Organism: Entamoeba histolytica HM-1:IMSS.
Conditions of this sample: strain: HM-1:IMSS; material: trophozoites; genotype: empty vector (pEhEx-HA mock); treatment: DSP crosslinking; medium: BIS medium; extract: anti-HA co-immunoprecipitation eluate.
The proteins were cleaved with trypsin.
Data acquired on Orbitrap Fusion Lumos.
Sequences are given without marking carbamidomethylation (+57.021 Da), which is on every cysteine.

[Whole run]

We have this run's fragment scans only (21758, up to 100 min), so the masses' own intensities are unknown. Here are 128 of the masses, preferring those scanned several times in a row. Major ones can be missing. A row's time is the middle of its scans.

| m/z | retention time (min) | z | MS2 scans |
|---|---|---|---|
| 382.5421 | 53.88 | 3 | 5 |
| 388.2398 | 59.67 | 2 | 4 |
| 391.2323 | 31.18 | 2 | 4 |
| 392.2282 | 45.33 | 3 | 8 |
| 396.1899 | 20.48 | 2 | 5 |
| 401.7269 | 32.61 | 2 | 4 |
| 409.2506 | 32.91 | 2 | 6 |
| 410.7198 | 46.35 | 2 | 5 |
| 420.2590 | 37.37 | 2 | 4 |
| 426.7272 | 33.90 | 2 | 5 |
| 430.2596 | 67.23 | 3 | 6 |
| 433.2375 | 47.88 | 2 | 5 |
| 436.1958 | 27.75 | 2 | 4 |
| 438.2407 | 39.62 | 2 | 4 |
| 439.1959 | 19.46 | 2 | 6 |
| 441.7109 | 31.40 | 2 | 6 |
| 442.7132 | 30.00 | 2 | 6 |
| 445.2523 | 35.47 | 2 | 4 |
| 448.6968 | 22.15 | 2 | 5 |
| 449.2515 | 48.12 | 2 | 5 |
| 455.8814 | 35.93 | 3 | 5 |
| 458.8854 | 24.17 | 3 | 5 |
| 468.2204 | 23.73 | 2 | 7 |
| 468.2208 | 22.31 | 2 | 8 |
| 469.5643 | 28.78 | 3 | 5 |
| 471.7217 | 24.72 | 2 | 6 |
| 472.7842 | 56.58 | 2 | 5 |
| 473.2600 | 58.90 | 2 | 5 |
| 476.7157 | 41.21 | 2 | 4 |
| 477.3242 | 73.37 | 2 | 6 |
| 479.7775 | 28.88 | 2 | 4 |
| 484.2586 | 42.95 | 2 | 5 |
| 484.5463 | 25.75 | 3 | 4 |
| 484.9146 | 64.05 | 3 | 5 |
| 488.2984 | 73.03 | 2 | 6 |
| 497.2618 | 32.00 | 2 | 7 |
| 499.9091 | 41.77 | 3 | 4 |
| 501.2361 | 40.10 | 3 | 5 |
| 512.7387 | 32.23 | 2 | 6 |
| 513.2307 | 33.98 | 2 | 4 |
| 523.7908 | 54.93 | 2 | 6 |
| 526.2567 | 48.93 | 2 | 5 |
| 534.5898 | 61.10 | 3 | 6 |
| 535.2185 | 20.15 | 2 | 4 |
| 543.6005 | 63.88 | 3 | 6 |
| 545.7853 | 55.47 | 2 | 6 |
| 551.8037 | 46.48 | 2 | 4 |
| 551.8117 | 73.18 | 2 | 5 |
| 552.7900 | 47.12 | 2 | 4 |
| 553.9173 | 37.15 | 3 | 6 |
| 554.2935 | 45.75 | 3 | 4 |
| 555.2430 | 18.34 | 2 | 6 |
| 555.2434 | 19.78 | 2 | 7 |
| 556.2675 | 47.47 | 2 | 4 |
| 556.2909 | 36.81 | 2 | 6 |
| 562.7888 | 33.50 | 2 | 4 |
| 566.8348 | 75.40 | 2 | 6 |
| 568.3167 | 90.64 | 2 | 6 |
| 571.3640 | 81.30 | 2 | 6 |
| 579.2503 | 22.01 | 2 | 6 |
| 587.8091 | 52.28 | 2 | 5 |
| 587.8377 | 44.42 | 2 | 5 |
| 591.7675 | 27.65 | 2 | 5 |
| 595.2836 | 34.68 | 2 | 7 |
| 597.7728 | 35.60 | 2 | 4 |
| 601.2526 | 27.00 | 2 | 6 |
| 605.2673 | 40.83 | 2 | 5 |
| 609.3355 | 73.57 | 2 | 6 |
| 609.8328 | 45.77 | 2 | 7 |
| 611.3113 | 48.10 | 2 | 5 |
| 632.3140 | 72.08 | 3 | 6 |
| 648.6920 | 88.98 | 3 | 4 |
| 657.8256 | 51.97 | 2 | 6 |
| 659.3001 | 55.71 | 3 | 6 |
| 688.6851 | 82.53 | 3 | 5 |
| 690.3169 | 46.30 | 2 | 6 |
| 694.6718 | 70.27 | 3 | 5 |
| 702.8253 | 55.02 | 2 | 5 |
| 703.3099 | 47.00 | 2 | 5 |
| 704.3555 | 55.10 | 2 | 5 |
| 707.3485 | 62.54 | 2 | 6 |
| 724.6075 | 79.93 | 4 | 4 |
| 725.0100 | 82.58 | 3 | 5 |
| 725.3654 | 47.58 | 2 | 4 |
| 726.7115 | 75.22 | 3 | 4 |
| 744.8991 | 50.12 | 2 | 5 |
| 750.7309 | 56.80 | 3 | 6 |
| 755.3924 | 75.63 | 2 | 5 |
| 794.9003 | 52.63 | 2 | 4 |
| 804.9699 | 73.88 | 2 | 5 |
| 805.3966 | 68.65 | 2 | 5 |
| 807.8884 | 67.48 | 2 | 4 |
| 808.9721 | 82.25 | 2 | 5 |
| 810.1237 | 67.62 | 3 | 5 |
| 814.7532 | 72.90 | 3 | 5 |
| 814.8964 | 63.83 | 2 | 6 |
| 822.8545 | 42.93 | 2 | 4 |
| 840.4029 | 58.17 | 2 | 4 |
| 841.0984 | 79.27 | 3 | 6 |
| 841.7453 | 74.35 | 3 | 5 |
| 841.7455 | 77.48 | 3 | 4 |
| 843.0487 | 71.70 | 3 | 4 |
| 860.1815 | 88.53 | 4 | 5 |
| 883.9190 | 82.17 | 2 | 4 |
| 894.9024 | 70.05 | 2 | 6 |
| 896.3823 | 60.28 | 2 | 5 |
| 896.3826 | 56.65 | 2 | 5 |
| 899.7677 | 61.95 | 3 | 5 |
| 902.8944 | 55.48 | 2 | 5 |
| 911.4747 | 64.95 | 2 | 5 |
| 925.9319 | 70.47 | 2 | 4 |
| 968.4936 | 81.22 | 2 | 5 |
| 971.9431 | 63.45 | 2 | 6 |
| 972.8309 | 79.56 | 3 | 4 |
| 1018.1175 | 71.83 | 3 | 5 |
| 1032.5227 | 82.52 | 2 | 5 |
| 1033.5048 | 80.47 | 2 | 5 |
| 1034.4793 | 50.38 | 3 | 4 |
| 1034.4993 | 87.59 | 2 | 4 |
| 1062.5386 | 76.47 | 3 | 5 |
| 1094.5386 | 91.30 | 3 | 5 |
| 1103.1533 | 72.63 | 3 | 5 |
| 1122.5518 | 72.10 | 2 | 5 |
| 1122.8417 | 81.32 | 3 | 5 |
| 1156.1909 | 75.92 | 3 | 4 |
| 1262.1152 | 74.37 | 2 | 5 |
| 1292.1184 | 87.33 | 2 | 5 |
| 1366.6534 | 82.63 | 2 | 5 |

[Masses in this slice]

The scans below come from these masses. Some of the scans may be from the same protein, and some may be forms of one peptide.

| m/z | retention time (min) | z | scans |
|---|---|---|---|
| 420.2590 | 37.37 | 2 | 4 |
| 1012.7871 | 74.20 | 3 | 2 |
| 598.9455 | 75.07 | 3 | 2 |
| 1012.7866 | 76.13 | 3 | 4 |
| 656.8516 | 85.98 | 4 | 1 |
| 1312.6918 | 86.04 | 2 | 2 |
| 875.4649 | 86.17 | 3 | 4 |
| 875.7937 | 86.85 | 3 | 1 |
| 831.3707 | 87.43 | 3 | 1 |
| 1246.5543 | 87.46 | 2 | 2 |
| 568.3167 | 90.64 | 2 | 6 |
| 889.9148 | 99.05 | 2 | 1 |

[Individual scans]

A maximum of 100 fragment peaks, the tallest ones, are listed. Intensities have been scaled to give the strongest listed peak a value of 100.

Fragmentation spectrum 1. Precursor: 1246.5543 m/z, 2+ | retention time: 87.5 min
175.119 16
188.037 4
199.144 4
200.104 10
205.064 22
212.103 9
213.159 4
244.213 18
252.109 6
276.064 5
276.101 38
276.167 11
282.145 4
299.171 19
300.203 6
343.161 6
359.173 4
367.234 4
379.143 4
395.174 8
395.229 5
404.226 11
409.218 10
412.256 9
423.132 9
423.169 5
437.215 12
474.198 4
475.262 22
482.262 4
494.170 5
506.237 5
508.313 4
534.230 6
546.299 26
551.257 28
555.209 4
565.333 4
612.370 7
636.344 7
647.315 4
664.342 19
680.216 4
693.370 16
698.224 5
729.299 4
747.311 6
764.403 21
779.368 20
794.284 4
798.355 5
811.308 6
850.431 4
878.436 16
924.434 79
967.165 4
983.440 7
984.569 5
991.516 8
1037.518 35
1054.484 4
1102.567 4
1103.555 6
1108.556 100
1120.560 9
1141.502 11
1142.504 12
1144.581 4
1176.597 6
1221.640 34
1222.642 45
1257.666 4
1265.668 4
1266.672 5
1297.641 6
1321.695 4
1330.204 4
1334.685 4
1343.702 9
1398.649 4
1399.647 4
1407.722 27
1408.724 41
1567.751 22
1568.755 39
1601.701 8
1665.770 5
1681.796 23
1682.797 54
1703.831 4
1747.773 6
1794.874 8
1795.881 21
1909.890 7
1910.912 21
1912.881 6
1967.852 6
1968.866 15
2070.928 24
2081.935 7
Peaks accounted for:
mz,ion
175.119,y1
276.167,y2
404.226,y3
475.262,y4
546.299,y5
693.370,y6
764.403,y7
924.434,y8
1037.518,y9
1108.556,y10
1221.640,y11
1407.722,y12
1567.751,y13
1681.796,y14
1794.874,y15
1909.890,y16
205.064,b2
276.101,b3
423.169,b4
698.224,b6
811.308,b7
212.103,b3-CH4SO
359.173,b4-CH4SO
680.216,b6-H2O
747.311,b7-CH4SO
395.174,a4
200.104,internal AQ
276.064,internal CD
343.161,internal DLN
379.143,internal AFC
423.132,internal FCD
494.170,internal AFCD
1222.642,y11 iso1
1408.724,y12 iso1
1568.755,y13 iso1
Plausible peptides:
* GM[Oxidation]AFCDLNCWIAICAFAAQTR: 0.99
Protein: EF-hand calcium-binding domain containing protein (EHI_060740, C4MBE2)

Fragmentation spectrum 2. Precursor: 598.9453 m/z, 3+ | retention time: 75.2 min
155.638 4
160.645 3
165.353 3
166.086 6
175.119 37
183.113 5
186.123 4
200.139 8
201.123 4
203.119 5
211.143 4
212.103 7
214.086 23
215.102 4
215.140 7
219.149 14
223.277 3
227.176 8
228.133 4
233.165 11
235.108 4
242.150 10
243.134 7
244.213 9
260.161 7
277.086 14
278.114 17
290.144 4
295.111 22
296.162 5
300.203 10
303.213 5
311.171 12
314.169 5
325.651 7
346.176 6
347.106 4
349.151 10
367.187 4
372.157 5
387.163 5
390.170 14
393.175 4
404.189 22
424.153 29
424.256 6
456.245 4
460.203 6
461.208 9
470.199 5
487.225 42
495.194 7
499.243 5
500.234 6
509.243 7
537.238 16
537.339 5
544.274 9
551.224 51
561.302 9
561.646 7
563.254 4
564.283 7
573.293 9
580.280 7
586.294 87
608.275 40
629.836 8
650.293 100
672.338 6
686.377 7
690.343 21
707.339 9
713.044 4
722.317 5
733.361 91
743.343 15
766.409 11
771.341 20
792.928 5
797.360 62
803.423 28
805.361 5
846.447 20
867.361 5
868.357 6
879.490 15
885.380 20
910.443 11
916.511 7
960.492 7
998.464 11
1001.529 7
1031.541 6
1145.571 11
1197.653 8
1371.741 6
Peaks accounted for:
mz,ion
175.119,y1
290.144,y2
404.189,y3
551.224,y4
650.293,y5
325.651,y5++
797.360,y6
910.443,y7
295.111,b2
424.153,b3
537.238,b4
608.275,b5
771.341,b6
885.380,b7
998.464,b8
387.163,y3-NH3
487.225,y4-CH4SO
586.294,y5-CH4SO
733.361,y6-CH4SO
846.447,y7-CH4SO
960.492,y8-CH4SO
544.274,b5-CH4SO
707.339,b6-CH4SO
867.361,b7-H2O
868.357,b7-NH3
509.243,a4
580.280,a5
743.343,a6
296.162,internal ELA-H2O
314.169,internal ELA
349.151,internal AYN
372.157,internal M[Oxidation]EL-H2O
390.170,internal M[Oxidation]EL
461.208,internal M[Oxidation]ELA
Plausible peptides:
* FM[Oxidation]ELAYNLFVM[Oxidation]NDR: 0.99
Protein: EF-hand calcium-binding domain containing protein (EHI_060740, C4MBE2)
Looks chimeric with: IPNVLLNDILEEEKR [z=3] - b2 211.143, y2 303.213, b4 424.256, b5 537.339, y4 561.302, y5 690.343, y6 803.423, b8 879.490, y7 916.511, y8 1031.541, y9 1145.571, y11 1371.741

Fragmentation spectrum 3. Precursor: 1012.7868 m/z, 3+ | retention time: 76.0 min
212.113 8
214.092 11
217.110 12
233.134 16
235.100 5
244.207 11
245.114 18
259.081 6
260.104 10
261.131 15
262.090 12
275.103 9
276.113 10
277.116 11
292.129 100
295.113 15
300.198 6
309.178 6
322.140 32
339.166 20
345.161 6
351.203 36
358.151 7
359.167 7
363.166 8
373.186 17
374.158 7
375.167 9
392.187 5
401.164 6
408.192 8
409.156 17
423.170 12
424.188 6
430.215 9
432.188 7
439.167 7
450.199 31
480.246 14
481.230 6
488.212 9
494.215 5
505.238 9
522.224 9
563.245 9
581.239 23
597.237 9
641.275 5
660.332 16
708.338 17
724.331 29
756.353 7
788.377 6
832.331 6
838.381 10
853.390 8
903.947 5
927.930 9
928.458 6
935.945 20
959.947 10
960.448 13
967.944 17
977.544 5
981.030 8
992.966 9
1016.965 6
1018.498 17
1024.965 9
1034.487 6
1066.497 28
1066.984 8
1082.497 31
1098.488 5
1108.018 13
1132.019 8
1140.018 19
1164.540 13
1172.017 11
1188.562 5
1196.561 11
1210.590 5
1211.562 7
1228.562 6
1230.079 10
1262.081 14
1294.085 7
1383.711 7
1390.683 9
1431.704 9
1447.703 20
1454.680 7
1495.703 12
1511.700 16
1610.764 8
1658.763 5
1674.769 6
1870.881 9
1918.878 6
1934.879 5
Peaks accounted for:
mz,ion
351.203,y3
480.246,y4
724.331,y6
838.381,y7
1082.497,y9
1210.590,y10
1495.703,y13
1658.763,y14
1918.878,y16
959.947,y16++
1016.965,y17++
1098.488,y18++
1172.017,y19++
1228.562,y20++
1294.085,y21++
322.140,b3
450.199,b4
581.239,b5
660.332,y6-CH4SO
1018.498,y9-CH4SO
1431.704,y13-CH4SO
1140.018,y19-CH4SO++
1196.561,y20-CH4SO++
1262.081,y21-CH4SO++
432.188,b4-H2O
363.166,internal AYQ
375.167,internal NPY
423.170,internal YQM
424.188,internal IFM[Dioxidation]
960.448,y16++ iso1
Plausible peptides:
* SAYQMIFM[Dioxidation]NPYYGPMKPFNPM[Oxidation]EFGK: 0.90
Protein: EF-hand calcium-binding domain containing protein (EHI_060740, C4MBE2)

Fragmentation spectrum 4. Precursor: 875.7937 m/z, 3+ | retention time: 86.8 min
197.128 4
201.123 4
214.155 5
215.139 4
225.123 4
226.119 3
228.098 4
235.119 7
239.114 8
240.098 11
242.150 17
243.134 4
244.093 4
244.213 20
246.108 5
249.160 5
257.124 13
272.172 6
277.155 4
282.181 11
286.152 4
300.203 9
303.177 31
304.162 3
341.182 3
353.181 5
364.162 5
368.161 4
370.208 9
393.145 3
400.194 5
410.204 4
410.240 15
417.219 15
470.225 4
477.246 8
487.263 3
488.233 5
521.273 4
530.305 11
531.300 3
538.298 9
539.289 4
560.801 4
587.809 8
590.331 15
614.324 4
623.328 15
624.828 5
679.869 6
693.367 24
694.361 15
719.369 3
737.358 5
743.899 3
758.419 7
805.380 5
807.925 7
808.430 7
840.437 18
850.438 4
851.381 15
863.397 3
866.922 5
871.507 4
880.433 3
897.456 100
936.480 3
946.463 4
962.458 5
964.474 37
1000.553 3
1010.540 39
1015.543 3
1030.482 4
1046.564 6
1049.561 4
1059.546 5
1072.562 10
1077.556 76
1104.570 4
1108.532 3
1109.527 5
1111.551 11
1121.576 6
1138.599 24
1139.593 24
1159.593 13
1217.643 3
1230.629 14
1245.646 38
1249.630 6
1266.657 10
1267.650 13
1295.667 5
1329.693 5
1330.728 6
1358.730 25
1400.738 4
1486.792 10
Peaks accounted for:
mz,ion
303.177,y2
417.219,y3
530.305,y4
693.367,y5
840.437,y6
897.456,y7
1010.540,y8
1139.593,y9
1267.650,y10
246.108,b3
488.233,b5
964.474,b9
1077.556,b10
587.809,b11++
1245.646,b12
623.328,b12++
1358.730,b13
679.869,b13++
1486.792,b14
743.899,b14++
286.152,y2-NH3
400.194,y3-NH3
880.433,y7-NH3
228.098,b3-H2O
341.182,b4-H2O
470.225,b5-H2O
946.463,b9-H2O
1059.546,b10-H2O
614.324,b12-H2O++
936.480,a9
1049.561,a10
197.128,internal TL-H2O
214.155,internal LQ-CO
215.139,internal TL
225.123,internal LE-H2O
235.119,internal PH
242.150,internal LQ
243.134,internal LE
249.160,internal YI-CO
277.155,internal YI
282.181,internal LPA
364.162,internal EPH
368.161,internal GFY
410.240,internal PALQ
477.246,internal LEPH
590.331,internal PHEIL
Plausible peptides:
* SGTLEPHEILPALQQ[Deamidated]LGFYINQR: 0.60
* SGTLEPHEILPALQQLGFYINQR at M+1: 0.35
Deamidation and a 13C precursor both add about 1 Da.
Protein: EF-hand calcium-binding domain containing protein (EHI_060740, C4MBE2)

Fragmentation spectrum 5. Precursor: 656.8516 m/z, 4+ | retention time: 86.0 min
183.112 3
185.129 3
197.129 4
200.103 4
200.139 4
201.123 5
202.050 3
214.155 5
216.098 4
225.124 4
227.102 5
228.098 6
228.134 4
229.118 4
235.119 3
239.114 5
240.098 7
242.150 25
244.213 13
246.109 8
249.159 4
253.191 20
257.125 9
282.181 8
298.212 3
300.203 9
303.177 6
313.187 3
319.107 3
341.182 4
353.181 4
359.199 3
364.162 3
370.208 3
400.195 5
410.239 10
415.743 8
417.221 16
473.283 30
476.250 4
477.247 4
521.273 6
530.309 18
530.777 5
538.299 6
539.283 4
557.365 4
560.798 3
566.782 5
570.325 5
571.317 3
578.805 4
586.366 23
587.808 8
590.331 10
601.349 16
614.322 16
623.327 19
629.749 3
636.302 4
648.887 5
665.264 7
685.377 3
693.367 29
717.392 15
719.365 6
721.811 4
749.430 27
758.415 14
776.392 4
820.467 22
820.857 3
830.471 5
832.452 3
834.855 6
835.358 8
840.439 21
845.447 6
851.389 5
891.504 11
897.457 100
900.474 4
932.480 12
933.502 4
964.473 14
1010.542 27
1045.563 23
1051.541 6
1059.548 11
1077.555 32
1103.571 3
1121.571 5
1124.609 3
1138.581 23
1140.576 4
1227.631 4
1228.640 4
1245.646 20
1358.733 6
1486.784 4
Peaks accounted for:
mz,ion
303.177,y2
417.221,y3
530.309,y4
693.367,y5
840.439,y6
897.457,y7
1010.542,y8
246.109,b3
851.389,b8
964.473,b9
1077.555,b10
539.283,b10++
587.808,b11++
1245.646,b12
623.327,b12++
1358.733,b13
1486.784,b14
400.195,y3-NH3
1121.571,y9-NH3
228.098,b3-H2O
341.182,b4-H2O
1059.548,b10-H2O
578.805,b11-H2O++
1227.631,b12-H2O
614.322,b12-H2O++
185.129,internal AL
200.139,internal IN-CO
227.102,internal EP
228.134,internal IN
235.119,internal PH
257.125,internal QQ
282.181,internal LPA
313.187,internal ALQ
364.162,internal EPH
370.208,internal LQQ
410.239,internal PALQ
477.247,internal LEPH
538.299,internal PALQQ
590.331,internal PHEIL
1228.640,b12-H2O iso1
Plausible peptides:
* SGTLEPHEILPALQQLGFYINQR: 0.99
Protein: EF-hand calcium-binding domain containing protein (EHI_060740, C4MBE2)
Looks chimeric with: IQISQFISCAAYLGQIR [z=3] - b2 242.150, y4 473.283, b5 570.325, y5 586.366, b6 717.392, y6 749.430, y7 820.467, b7 830.471, y8 891.504, y9 1051.541

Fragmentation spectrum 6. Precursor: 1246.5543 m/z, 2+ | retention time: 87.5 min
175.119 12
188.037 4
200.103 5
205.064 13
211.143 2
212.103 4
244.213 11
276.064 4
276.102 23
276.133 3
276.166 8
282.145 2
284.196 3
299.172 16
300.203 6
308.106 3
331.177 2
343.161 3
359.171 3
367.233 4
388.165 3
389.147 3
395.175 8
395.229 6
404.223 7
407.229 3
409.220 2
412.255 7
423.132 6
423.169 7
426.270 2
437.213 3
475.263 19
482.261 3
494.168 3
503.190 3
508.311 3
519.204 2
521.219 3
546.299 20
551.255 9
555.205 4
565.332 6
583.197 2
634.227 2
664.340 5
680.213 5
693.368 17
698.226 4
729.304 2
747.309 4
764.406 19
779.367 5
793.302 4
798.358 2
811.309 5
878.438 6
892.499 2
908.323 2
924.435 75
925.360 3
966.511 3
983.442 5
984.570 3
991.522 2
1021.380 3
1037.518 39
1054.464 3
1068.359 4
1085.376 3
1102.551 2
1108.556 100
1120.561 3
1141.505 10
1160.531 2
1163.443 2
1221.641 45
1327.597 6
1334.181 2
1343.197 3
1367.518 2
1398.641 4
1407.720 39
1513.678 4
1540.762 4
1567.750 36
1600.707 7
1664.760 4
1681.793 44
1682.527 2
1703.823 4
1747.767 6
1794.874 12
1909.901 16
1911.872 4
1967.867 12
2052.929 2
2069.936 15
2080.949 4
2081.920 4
Same precursor as scan 1 and at about the same time. Shared peaks include that scan's y9, y10, y11, y12, y13, y14, y15 and y16.
Peaks accounted for:
mz,ion
175.119,y1
276.166,y2
404.223,y3
475.263,y4
546.299,y5
693.368,y6
764.406,y7
924.435,y8
1037.518,y9
1108.556,y10
1221.641,y11
1407.720,y12
1567.750,y13
1681.793,y14
1794.874,y15
1909.901,y16
2069.936,y17
205.064,b2
276.102,b3
423.169,b4
583.197,b5
698.226,b6
811.309,b7
925.360,b8
1085.376,b9
1664.760,y14-NH3
212.103,b3-CH4SO
359.171,b4-CH4SO
519.204,b5-CH4SO
634.227,b6-CH4SO
680.213,b6-H2O
747.309,b7-CH4SO
793.302,b7-H2O
908.323,b8-NH3
1021.380,b9-CH4SO
1068.359,b9-NH3
1367.518,b11-NH3
395.175,a4
555.205,a5
200.103,internal AQ
276.064,internal CD
308.106,internal FC
343.161,internal DLN
388.165,internal LNC
389.147,internal CDL
423.132,internal FCD
494.168,internal AFCD
503.190,internal CDLN
Plausible peptides:
* GM[Oxidation]AFCDLNCWIAICAFAAQTR: 0.99
Protein: EF-hand calcium-binding domain containing protein (EHI_060740, C4MBE2)

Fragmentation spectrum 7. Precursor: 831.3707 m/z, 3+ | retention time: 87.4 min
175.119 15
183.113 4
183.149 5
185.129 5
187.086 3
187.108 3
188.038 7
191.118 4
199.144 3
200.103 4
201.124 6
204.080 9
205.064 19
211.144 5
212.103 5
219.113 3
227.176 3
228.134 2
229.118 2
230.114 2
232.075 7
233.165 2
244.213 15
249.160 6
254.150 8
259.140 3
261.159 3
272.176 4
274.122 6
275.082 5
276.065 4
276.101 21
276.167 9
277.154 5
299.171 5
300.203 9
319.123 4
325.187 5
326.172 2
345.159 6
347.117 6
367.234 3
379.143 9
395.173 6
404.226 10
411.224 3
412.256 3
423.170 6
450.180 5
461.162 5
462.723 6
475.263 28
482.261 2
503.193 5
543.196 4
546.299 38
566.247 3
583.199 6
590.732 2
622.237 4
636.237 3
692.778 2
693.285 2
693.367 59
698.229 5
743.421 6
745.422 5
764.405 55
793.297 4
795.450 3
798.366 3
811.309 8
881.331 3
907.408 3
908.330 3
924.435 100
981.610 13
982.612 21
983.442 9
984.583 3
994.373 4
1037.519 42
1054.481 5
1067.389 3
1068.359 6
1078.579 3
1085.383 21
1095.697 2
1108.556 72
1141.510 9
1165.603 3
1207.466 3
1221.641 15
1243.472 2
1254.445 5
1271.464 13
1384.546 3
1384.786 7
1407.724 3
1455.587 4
Same neutral mass as scan 1, at another charge and at about the same time. Recurring here: that scan's y5, y6, y7, y8, y9, y10, y11 and y12.
Peaks accounted for:
mz,ion
175.119,y1
276.167,y2
404.226,y3
475.263,y4
546.299,y5
693.367,y6
764.405,y7
924.435,y8
462.723,y8++
1037.519,y9
1108.556,y10
1221.641,y11
1407.724,y12
205.064,b2
276.101,b3
423.170,b4
583.199,b5
698.229,b6
811.309,b7
1085.383,b9
1271.464,b10
1384.546,b11
1455.587,b12
259.140,y2-NH3
907.408,y8-NH3
212.103,b3-CH4SO
793.297,b7-H2O
908.330,b8-NH3
1068.359,b9-NH3
1207.466,b10-CH4SO
1254.445,b10-NH3
395.173,a4
1243.472,a10
185.129,internal IA
191.118,internal AF-CO
200.103,internal AQ
201.124,internal DL-CO
204.080,internal CA-CO
219.113,internal AF
228.134,internal LN
229.118,internal DL
230.114,internal QT
232.075,internal CA
274.122,internal IC
275.082,internal NC
276.065,internal CD
319.123,internal CW-CO
345.159,internal AIC
347.117,internal CW
379.143,internal AFC
450.180,internal CAFA
461.162,internal NCW
503.193,internal CDLN
Plausible peptides:
* GM[Oxidation]AFCDLNCWIAICAFAAQTR: 0.99
Protein: EF-hand calcium-binding domain containing protein (EHI_060740, C4MBE2)

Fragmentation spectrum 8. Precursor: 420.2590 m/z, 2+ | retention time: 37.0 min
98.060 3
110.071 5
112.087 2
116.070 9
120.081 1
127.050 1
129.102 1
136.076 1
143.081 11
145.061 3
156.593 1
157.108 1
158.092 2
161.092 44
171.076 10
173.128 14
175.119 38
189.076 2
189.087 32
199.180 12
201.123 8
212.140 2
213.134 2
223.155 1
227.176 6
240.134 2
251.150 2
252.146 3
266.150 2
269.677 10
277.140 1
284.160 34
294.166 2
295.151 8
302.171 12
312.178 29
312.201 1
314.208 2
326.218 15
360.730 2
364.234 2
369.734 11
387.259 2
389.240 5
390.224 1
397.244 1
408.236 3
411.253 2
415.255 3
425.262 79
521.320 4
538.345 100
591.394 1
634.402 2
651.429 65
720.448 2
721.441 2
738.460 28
Peaks accounted for:
mz,ion
175.119,y1
312.178,y2
425.262,y3
538.345,y4
269.677,y4++
651.429,y5
326.218,y5++
738.460,y6
369.734,y6++
189.087,b2
302.171,b3
415.255,b4
157.108,y1-H2O
158.092,y1-NH3
294.166,y2-H2O
295.151,y2-NH3
408.236,y3-NH3
521.320,y4-NH3
634.402,y5-NH3
720.448,y6-H2O
721.441,y6-NH3
360.730,y6-H2O++
171.076,b2-H2O
284.160,b3-H2O
397.244,b4-H2O
161.092,a2
387.259,a4
411.253,precursor-H2O++
173.128,internal SL-CO
199.180,internal LL-CO
201.123,internal SL
223.155,internal LH-CO
227.176,internal LL
251.150,internal LH
314.208,internal SLL
364.234,internal LLH
110.071,Imm-H
112.087,Imm-R-NH3
Plausible peptides:
* TSLLLHR: 0.99
Protein: EF-hand calcium-binding domain containing protein (EHI_060740, C4MBE2)

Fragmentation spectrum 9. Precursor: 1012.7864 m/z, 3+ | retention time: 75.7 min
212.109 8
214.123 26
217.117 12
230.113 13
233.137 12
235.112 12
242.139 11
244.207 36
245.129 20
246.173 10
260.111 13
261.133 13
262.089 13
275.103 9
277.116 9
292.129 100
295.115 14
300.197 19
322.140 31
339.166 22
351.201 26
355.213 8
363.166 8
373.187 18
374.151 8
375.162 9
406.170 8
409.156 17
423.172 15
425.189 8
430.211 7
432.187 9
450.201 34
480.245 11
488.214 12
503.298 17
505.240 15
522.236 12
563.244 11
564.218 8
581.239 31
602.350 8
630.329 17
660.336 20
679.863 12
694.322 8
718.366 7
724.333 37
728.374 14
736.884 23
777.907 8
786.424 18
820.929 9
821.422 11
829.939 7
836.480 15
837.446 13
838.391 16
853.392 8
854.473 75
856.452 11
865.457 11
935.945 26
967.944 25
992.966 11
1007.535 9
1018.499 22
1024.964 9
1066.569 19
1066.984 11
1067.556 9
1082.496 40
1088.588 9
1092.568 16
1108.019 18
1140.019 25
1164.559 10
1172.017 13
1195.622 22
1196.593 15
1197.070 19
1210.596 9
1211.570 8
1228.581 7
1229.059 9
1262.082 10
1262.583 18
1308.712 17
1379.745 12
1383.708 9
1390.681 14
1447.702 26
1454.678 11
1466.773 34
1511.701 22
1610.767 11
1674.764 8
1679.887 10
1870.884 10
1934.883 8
Peaks accounted for:
mz,ion
351.201,y3
480.245,y4
1454.678,y12
1511.701,y13
1674.764,y14
1934.883,y16
967.944,y16++
1024.964,y17++
1172.017,y19++
322.140,b3
450.201,b4
581.239,b5
694.322,b6
1140.019,y19-CH4SO++
432.187,b4-H2O
Plausible peptides:
* SAYQMIFM[Oxidation]NPYYGPM[Dioxidation]KPFNPMEFGK: 0.20
* SAYQMIFM[Oxidation]NPYYGPMKPFNPM[Dioxidation]EFGK: 0.20
The doubt is over which residue is modified.
Protein: EF-hand calcium-binding domain containing protein (EHI_060740, C4MBE2), if the peptide is right

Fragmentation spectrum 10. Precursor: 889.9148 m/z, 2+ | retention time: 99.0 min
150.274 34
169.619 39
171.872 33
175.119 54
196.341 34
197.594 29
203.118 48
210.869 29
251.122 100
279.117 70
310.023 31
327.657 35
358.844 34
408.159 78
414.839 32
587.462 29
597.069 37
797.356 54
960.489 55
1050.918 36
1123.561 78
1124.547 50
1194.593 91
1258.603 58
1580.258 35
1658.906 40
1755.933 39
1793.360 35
Against scan 2, the neutral mass is about 16.00 Da lighter. Recurring here: scan 2's y1 and y6. Moved by the same mass: that scan's b2 to 279.117, b3 to 408.159.
Peaks accounted for:
mz,ion
175.119,y1
797.356,y6
1258.603,y10
279.117,b2
408.159,b3
960.489,y8-CH4SO
1123.561,y9-CH4SO
1194.593,y10-CH4SO
251.122,a2
Plausible peptides:
* FMELAYNLFVM[Oxidation]NDR: 0.90
Protein: EF-hand calcium-binding domain containing protein (EHI_060740, C4MBE2)

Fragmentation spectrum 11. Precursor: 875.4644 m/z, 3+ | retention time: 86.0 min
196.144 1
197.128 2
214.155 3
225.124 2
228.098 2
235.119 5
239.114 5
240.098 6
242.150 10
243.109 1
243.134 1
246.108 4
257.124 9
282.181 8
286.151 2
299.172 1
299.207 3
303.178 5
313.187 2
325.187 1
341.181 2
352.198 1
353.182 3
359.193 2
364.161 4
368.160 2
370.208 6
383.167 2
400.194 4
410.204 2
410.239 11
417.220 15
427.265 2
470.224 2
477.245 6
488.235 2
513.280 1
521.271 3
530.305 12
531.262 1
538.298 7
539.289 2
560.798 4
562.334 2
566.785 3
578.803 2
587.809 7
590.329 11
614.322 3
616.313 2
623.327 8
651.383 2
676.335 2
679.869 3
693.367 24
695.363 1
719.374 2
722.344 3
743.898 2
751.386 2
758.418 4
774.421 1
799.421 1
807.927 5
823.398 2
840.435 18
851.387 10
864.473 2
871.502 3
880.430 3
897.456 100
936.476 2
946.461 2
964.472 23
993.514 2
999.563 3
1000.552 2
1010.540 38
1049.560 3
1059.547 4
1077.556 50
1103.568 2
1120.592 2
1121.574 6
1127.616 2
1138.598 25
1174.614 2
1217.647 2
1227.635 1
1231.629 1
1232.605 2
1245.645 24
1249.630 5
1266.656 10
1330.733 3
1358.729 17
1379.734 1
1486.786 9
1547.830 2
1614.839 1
Same neutral mass as scan 5, in a different charge state and at about the same time. Shared peaks include that scan's b14, y2, y3, y4, y5, y6, y7 and y8.
Peaks accounted for:
mz,ion
303.178,y2
417.220,y3
530.305,y4
693.367,y5
840.435,y6
897.456,y7
1010.540,y8
1138.598,y9
1266.656,y10
1379.734,y11
1547.830,y13
774.421,y13++
246.108,b3
359.193,b4
488.235,b5
722.344,b7
851.387,b8
964.472,b9
1077.556,b10
1174.614,b11
587.809,b11++
1245.645,b12
623.327,b12++
1358.729,b13
679.869,b13++
1486.786,b14
743.898,b14++
1614.839,b15
807.927,b15++
864.473,b16++
286.151,y2-NH3
400.194,y3-NH3
513.280,y4-NH3
676.335,y5-NH3
880.430,y7-NH3
993.514,y8-NH3
1121.574,y9-NH3
1249.630,y10-NH3
228.098,b3-H2O
341.181,b4-H2O
470.224,b5-H2O
946.461,b9-H2O
1059.547,b10-H2O
578.803,b11-H2O++
1227.635,b12-H2O
614.322,b12-H2O++
799.421,b15-NH3++
823.398,a8
936.476,a9
1049.560,a10
1217.647,a12
1330.733,a13
214.155,internal LQ-CO
225.124,internal LE-H2O
235.119,internal PH
242.150,internal LQ
243.109,internal NQ
243.134,internal LE
257.124,internal QQ
282.181,internal LPA
299.172,internal QLG
313.187,internal ALQ
364.161,internal EPH
368.160,internal GFY
370.208,internal LQQ
410.239,internal PALQ
477.245,internal LEPH
538.298,internal PALQQ
590.329,internal PHEIL
651.383,internal PALQQL
Plausible peptides:
* SGTLEPHEILPALQQLGFYINQR: 0.99
Protein: EF-hand calcium-binding domain containing protein (EHI_060740, C4MBE2)

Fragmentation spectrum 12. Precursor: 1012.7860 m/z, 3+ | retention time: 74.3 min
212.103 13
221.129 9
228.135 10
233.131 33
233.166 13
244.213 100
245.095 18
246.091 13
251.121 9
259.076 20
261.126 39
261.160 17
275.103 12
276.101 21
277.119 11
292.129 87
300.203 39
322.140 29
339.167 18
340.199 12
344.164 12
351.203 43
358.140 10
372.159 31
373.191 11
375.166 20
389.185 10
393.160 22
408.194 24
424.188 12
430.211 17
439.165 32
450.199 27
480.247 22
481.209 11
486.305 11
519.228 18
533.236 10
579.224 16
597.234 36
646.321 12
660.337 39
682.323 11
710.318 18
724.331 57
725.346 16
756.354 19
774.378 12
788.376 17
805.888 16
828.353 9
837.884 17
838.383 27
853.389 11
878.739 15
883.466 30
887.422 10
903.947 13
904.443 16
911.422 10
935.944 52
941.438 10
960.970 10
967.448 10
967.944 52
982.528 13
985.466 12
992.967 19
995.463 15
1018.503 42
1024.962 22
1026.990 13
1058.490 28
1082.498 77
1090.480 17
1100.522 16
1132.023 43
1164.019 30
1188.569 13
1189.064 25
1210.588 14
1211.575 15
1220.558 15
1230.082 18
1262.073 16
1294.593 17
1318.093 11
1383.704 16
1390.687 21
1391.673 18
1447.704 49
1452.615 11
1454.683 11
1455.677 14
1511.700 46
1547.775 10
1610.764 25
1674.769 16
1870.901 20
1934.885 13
Peaks accounted for:
mz,ion
351.203,y3
480.247,y4
1454.683,y12
1511.700,y13
756.354,y13++
1674.769,y14
837.884,y14++
1934.885,y16
967.944,y16++
1024.962,y17++
1090.480,y18++
1164.019,y19++
1220.558,y20++
322.140,b3
450.199,b4
597.234,b5
710.318,b6
533.236,b5-CH4SO
579.224,b5-H2O
646.321,b6-CH4SO
682.323,a6
358.140,internal PME
375.166,internal NPY
389.185,internal QM[Oxidation]I
393.160,internal FMN
408.194,internal M[Oxidation]IF
424.188,internal PYY
439.165,internal YQM[Oxidation]
481.209,internal PYYG
838.383,y14++ iso1
1455.677,y12 iso1
Plausible peptides:
* SAYQM[Oxidation]IFMNPYYGPM[Dioxidation]KPFNPMEFGK: 0.45
* SAYQM[Oxidation]IFMNPYYGPMKPFNPM[Dioxidation]EFGK: 0.40
The doubt is over which residue is modified.
Protein: EF-hand calcium-binding domain containing protein (EHI_060740, C4MBE2)

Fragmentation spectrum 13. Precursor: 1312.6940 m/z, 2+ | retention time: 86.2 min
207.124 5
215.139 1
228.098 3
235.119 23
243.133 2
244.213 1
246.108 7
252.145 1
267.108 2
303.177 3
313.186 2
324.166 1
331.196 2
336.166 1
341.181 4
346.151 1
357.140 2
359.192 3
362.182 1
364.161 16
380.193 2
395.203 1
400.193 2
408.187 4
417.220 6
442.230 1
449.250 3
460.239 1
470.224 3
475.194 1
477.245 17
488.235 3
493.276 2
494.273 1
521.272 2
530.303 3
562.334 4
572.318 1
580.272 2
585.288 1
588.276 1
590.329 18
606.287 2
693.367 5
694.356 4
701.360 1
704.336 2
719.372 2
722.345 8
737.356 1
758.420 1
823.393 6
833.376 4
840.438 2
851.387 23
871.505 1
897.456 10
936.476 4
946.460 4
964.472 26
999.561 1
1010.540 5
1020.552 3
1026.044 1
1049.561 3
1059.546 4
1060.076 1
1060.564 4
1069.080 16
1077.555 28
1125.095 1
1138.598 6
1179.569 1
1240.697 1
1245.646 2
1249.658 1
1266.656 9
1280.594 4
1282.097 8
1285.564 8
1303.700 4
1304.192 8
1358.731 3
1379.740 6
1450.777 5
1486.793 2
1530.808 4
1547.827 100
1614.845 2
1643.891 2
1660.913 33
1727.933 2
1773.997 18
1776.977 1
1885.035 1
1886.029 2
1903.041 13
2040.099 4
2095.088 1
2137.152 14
Same neutral mass as scan 11, in a different charge state and at about the same time. The peaks in common include that scan's y5, y6, y7, y8, y9, y10, y11 and y13.
Peaks accounted for:
mz,ion
303.177,y2
417.220,y3
530.303,y4
693.367,y5
840.438,y6
897.456,y7
1010.540,y8
1138.598,y9
1266.656,y10
1379.740,y11
1450.777,y12
1547.827,y13
1660.913,y14
1773.997,y15
1903.041,y16
2040.099,y17
1020.552,y17++
2137.152,y18
1069.080,y18++
246.108,b3
359.192,b4
488.235,b5
585.288,b6
722.345,b7
851.387,b8
964.472,b9
1077.555,b10
1245.646,b12
1358.731,b13
1486.793,b14
1614.845,b15
1727.933,b16
2095.088,b19
400.193,y3-NH3
1530.808,y13-NH3
1643.891,y14-NH3
1885.035,y16-H2O
1886.029,y16-NH3
1060.076,y18-H2O++
1060.564,y18-NH3++
1125.095,y19-NH3++
228.098,b3-H2O
341.181,b4-H2O
470.224,b5-H2O
704.336,b7-H2O
833.376,b8-H2O
946.460,b9-H2O
1059.546,b10-H2O
331.196,a4
460.239,a5
823.393,a8
936.476,a9
1049.561,a10
1304.192,precursor-NH3++
207.124,internal PH-CO
215.139,internal TL
235.119,internal PH
243.133,internal LE
267.108,internal HE
313.186,internal ALQ
346.151,internal EPH-H2O
362.182,internal HEI-H2O
364.161,internal EPH
380.193,internal HEI
477.245,internal LEPH
493.276,internal HEIL
590.329,internal PHEIL
Plausible peptides:
* SGTLEPHEILPALQQLGFYINQR: 0.99
Protein: EF-hand calcium-binding domain containing protein (EHI_060740, C4MBE2)

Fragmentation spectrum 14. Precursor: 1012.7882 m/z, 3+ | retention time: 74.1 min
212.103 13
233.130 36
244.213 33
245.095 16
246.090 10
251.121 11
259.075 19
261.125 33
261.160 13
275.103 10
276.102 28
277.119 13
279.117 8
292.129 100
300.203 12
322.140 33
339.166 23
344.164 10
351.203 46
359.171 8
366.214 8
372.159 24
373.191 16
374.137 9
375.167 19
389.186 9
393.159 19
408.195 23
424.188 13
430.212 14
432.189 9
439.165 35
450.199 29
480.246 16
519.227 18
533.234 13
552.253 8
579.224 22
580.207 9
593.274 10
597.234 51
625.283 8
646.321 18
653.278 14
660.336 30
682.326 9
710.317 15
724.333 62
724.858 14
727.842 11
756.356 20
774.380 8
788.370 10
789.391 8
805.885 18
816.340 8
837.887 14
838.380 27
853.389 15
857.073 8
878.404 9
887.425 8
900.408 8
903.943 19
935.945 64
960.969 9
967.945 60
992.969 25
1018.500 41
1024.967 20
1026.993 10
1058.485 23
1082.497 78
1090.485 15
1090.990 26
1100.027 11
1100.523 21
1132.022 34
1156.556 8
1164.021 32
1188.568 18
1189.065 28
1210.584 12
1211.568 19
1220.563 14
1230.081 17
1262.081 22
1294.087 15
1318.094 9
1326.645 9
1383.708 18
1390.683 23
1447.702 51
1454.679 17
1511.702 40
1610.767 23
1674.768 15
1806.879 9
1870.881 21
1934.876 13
The same precursor as scan 3, but 2 min earlier. A modification may sit on another residue here, which would move the fragments between the two sites. Recurring here: scan 3's b3, b4, y3, y4 and y21++.
Peaks accounted for:
mz,ion
351.203,y3
480.246,y4
1454.679,y12
727.842,y12++
1511.702,y13
756.356,y13++
1674.768,y14
837.887,y14++
1934.876,y16
967.945,y16++
1024.967,y17++
1090.485,y18++
1164.021,y19++
1220.563,y20++
1294.087,y21++
322.140,b3
450.199,b4
597.234,b5
710.317,b6
593.274,y5-H2O
1211.568,y20-H2O++
1262.081,y21-CH4SO++
432.189,b4-H2O
533.234,b5-CH4SO
579.224,b5-H2O
580.207,b5-NH3
646.321,b6-CH4SO
682.326,a6
359.171,internal PFN
375.167,internal NPY
389.186,internal QM[Oxidation]I
393.159,internal FMN
408.195,internal M[Oxidation]IF
424.188,internal PYY
439.165,internal YQM[Oxidation]
552.253,internal YQM[Oxidation]I
1090.990,y18++ iso1
Plausible peptides:
* SAYQM[Oxidation]IFMNPYYGPM[Dioxidation]KPFNPMEFGK: 0.65
* SAYQM[Oxidation]IFMNPYYGPMKPFNPM[Dioxidation]EFGK: 0.20
The doubt is over which residue is modified.
Protein: EF-hand calcium-binding domain containing protein (EHI_060740, C4MBE2)

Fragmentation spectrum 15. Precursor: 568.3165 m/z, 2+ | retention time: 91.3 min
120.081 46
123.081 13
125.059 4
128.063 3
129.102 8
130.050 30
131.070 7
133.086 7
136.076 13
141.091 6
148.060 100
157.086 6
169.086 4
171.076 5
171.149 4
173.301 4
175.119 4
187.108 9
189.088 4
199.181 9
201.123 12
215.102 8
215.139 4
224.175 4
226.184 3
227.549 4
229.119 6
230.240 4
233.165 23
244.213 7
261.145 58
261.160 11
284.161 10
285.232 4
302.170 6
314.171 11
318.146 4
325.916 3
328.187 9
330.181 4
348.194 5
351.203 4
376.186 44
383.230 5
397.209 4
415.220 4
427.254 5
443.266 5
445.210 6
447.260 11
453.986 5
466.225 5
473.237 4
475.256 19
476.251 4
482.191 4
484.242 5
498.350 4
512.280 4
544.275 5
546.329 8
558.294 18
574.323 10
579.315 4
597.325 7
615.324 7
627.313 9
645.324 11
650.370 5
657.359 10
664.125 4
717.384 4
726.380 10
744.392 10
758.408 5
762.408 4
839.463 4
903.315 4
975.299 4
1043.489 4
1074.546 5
Peaks accounted for:
mz,ion
148.060,y1
261.145,y2
261.160,b2
376.186,b3
475.256,b4
574.323,b5
762.408,b7
130.050,y1-H2O
657.359,b6-H2O
744.392,b7-H2O
233.165,a2
348.194,a3
447.260,a4
546.329,a5
171.076,internal TS-H2O
187.108,internal DV-CO
189.088,internal TS
201.123,internal VT
215.102,internal DV
229.119,internal LD
284.161,internal TSL-H2O
302.170,internal TSL
314.171,internal DVV
328.187,internal LDV
415.220,internal DVVT
427.254,internal LDVV
120.081,Imm-F
Plausible peptides:
* FLDVVTSLLE: 0.99
Protein: EF-hand calcium-binding domain containing protein (EHI_060740, C4MBE2)

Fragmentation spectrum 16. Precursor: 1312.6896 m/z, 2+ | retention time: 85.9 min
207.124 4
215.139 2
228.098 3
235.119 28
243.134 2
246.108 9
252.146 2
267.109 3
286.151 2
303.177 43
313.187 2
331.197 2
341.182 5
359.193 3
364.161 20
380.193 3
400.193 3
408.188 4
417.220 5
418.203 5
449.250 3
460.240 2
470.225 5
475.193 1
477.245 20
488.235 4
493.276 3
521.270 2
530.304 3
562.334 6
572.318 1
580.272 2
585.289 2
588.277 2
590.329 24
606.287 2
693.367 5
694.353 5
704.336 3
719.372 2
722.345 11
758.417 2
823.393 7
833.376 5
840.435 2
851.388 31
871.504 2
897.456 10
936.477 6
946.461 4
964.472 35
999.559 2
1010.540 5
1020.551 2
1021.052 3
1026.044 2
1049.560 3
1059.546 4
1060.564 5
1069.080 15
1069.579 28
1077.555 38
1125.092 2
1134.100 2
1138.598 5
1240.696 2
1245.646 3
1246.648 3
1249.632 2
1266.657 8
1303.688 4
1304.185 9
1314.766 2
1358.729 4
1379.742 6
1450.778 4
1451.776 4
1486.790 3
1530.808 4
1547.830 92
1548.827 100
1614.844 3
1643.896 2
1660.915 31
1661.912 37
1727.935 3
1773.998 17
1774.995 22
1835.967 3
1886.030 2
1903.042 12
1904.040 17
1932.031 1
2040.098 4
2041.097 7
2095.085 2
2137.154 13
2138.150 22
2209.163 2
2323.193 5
Same neutral mass as scan 11, at another charge and at about the same time. Recurring here: scan 11's y5, y6, y7, y8, y9, y10, y11 and y13.
Peaks accounted for:
mz,ion
303.177,y2
417.220,y3
530.304,y4
693.367,y5
840.435,y6
897.456,y7
1010.540,y8
1138.598,y9
1266.657,y10
1379.742,y11
1450.778,y12
1547.830,y13
1660.915,y14
1773.998,y15
1903.042,y16
2040.098,y17
1020.551,y17++
2137.154,y18
1069.080,y18++
246.108,b3
359.193,b4
488.235,b5
585.289,b6
722.345,b7
851.388,b8
964.472,b9
1077.555,b10
1245.646,b12
1358.729,b13
1486.790,b14
1614.844,b15
1727.935,b16
1932.031,b18
2095.085,b19
286.151,y2-NH3
400.193,y3-NH3
1249.632,y10-NH3
1530.808,y13-NH3
1643.896,y14-NH3
1886.030,y16-NH3
1060.564,y18-NH3++
1125.092,y19-NH3++
228.098,b3-H2O
341.182,b4-H2O
470.225,b5-H2O
704.336,b7-H2O
833.376,b8-H2O
946.461,b9-H2O
1059.546,b10-H2O
331.197,a4
460.240,a5
694.353,a7
823.393,a8
936.477,a9
1049.560,a10
1303.688,precursor-H2O++
1304.185,precursor-NH3++
207.124,internal PH-CO
215.139,internal TL
235.119,internal PH
243.134,internal LE
267.109,internal HE
313.187,internal ALQ
364.161,internal EPH
380.193,internal HEI
477.245,internal LEPH
493.276,internal HEIL
590.329,internal PHEIL
1021.052,y17++ iso1
1069.579,y18++ iso1
1246.648,b12 iso1
1451.776,y12 iso1
1548.827,y13 iso1
1661.912,y14 iso1
1774.995,y15 iso1
1904.040,y16 iso1
2041.097,y17 iso1
2138.150,y18 iso1
Plausible peptides:
* SGTLEPHEILPALQQLGFYINQR: 0.90
Protein: EF-hand calcium-binding domain containing protein (EHI_060740, C4MBE2)

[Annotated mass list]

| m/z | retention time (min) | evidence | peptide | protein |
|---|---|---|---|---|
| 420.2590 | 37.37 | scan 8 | TSLLLHR | EF-hand calcium-binding domain containing protein (C4MBE2) |
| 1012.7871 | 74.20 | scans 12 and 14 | SAYQM[Oxidation]IFMNPYYGPM[Dioxidation]KPFNPMEFGK (site uncertain) | EF-hand calcium-binding domain containing protein (C4MBE2) |
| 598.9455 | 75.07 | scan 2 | FM[Oxidation]ELAYNLFVM[Oxidation]NDR | EF-hand calcium-binding domain containing protein (C4MBE2) |
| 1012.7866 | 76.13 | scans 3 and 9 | SAYQMIFM[Dioxidation]NPYYGPMKPFNPM[Oxidation]EFGK | EF-hand calcium-binding domain containing protein (C4MBE2) |
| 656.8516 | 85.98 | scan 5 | SGTLEPHEILPALQQLGFYINQR | EF-hand calcium-binding domain containing protein (C4MBE2) |
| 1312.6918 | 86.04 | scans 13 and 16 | SGTLEPHEILPALQQLGFYINQR | EF-hand calcium-binding domain containing protein (C4MBE2) |
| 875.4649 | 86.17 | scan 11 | SGTLEPHEILPALQQLGFYINQR | EF-hand calcium-binding domain containing protein (C4MBE2) |
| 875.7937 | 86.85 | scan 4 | SGTLEPHEILPALQQ[Deamidated]LGFYINQR (uncertain) | EF-hand calcium-binding domain containing protein (C4MBE2) |
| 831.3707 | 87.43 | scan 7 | GM[Oxidation]AFCDLNCWIAICAFAAQTR | EF-hand calcium-binding domain containing protein (C4MBE2) |
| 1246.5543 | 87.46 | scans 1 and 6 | GM[Oxidation]AFCDLNCWIAICAFAAQTR | EF-hand calcium-binding domain containing protein (C4MBE2) |
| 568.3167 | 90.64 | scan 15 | FLDVVTSLLE | EF-hand calcium-binding domain containing protein (C4MBE2) |
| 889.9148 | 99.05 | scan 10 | FMELAYNLFVM[Oxidation]NDR | EF-hand calcium-binding domain containing protein (C4MBE2) |

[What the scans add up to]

- Scans 1, 2, 3, 4, 5, 6, 7, 8, 10, 11, 12, 13, 14, 15 and 16: 6 peptides of EF-hand calcium-binding domain containing protein (EHI_060740, C4MBE2). These scans cover residues 122-135, 138-167 and 172-227 of its 227 residues. Scan 9 may belong here too.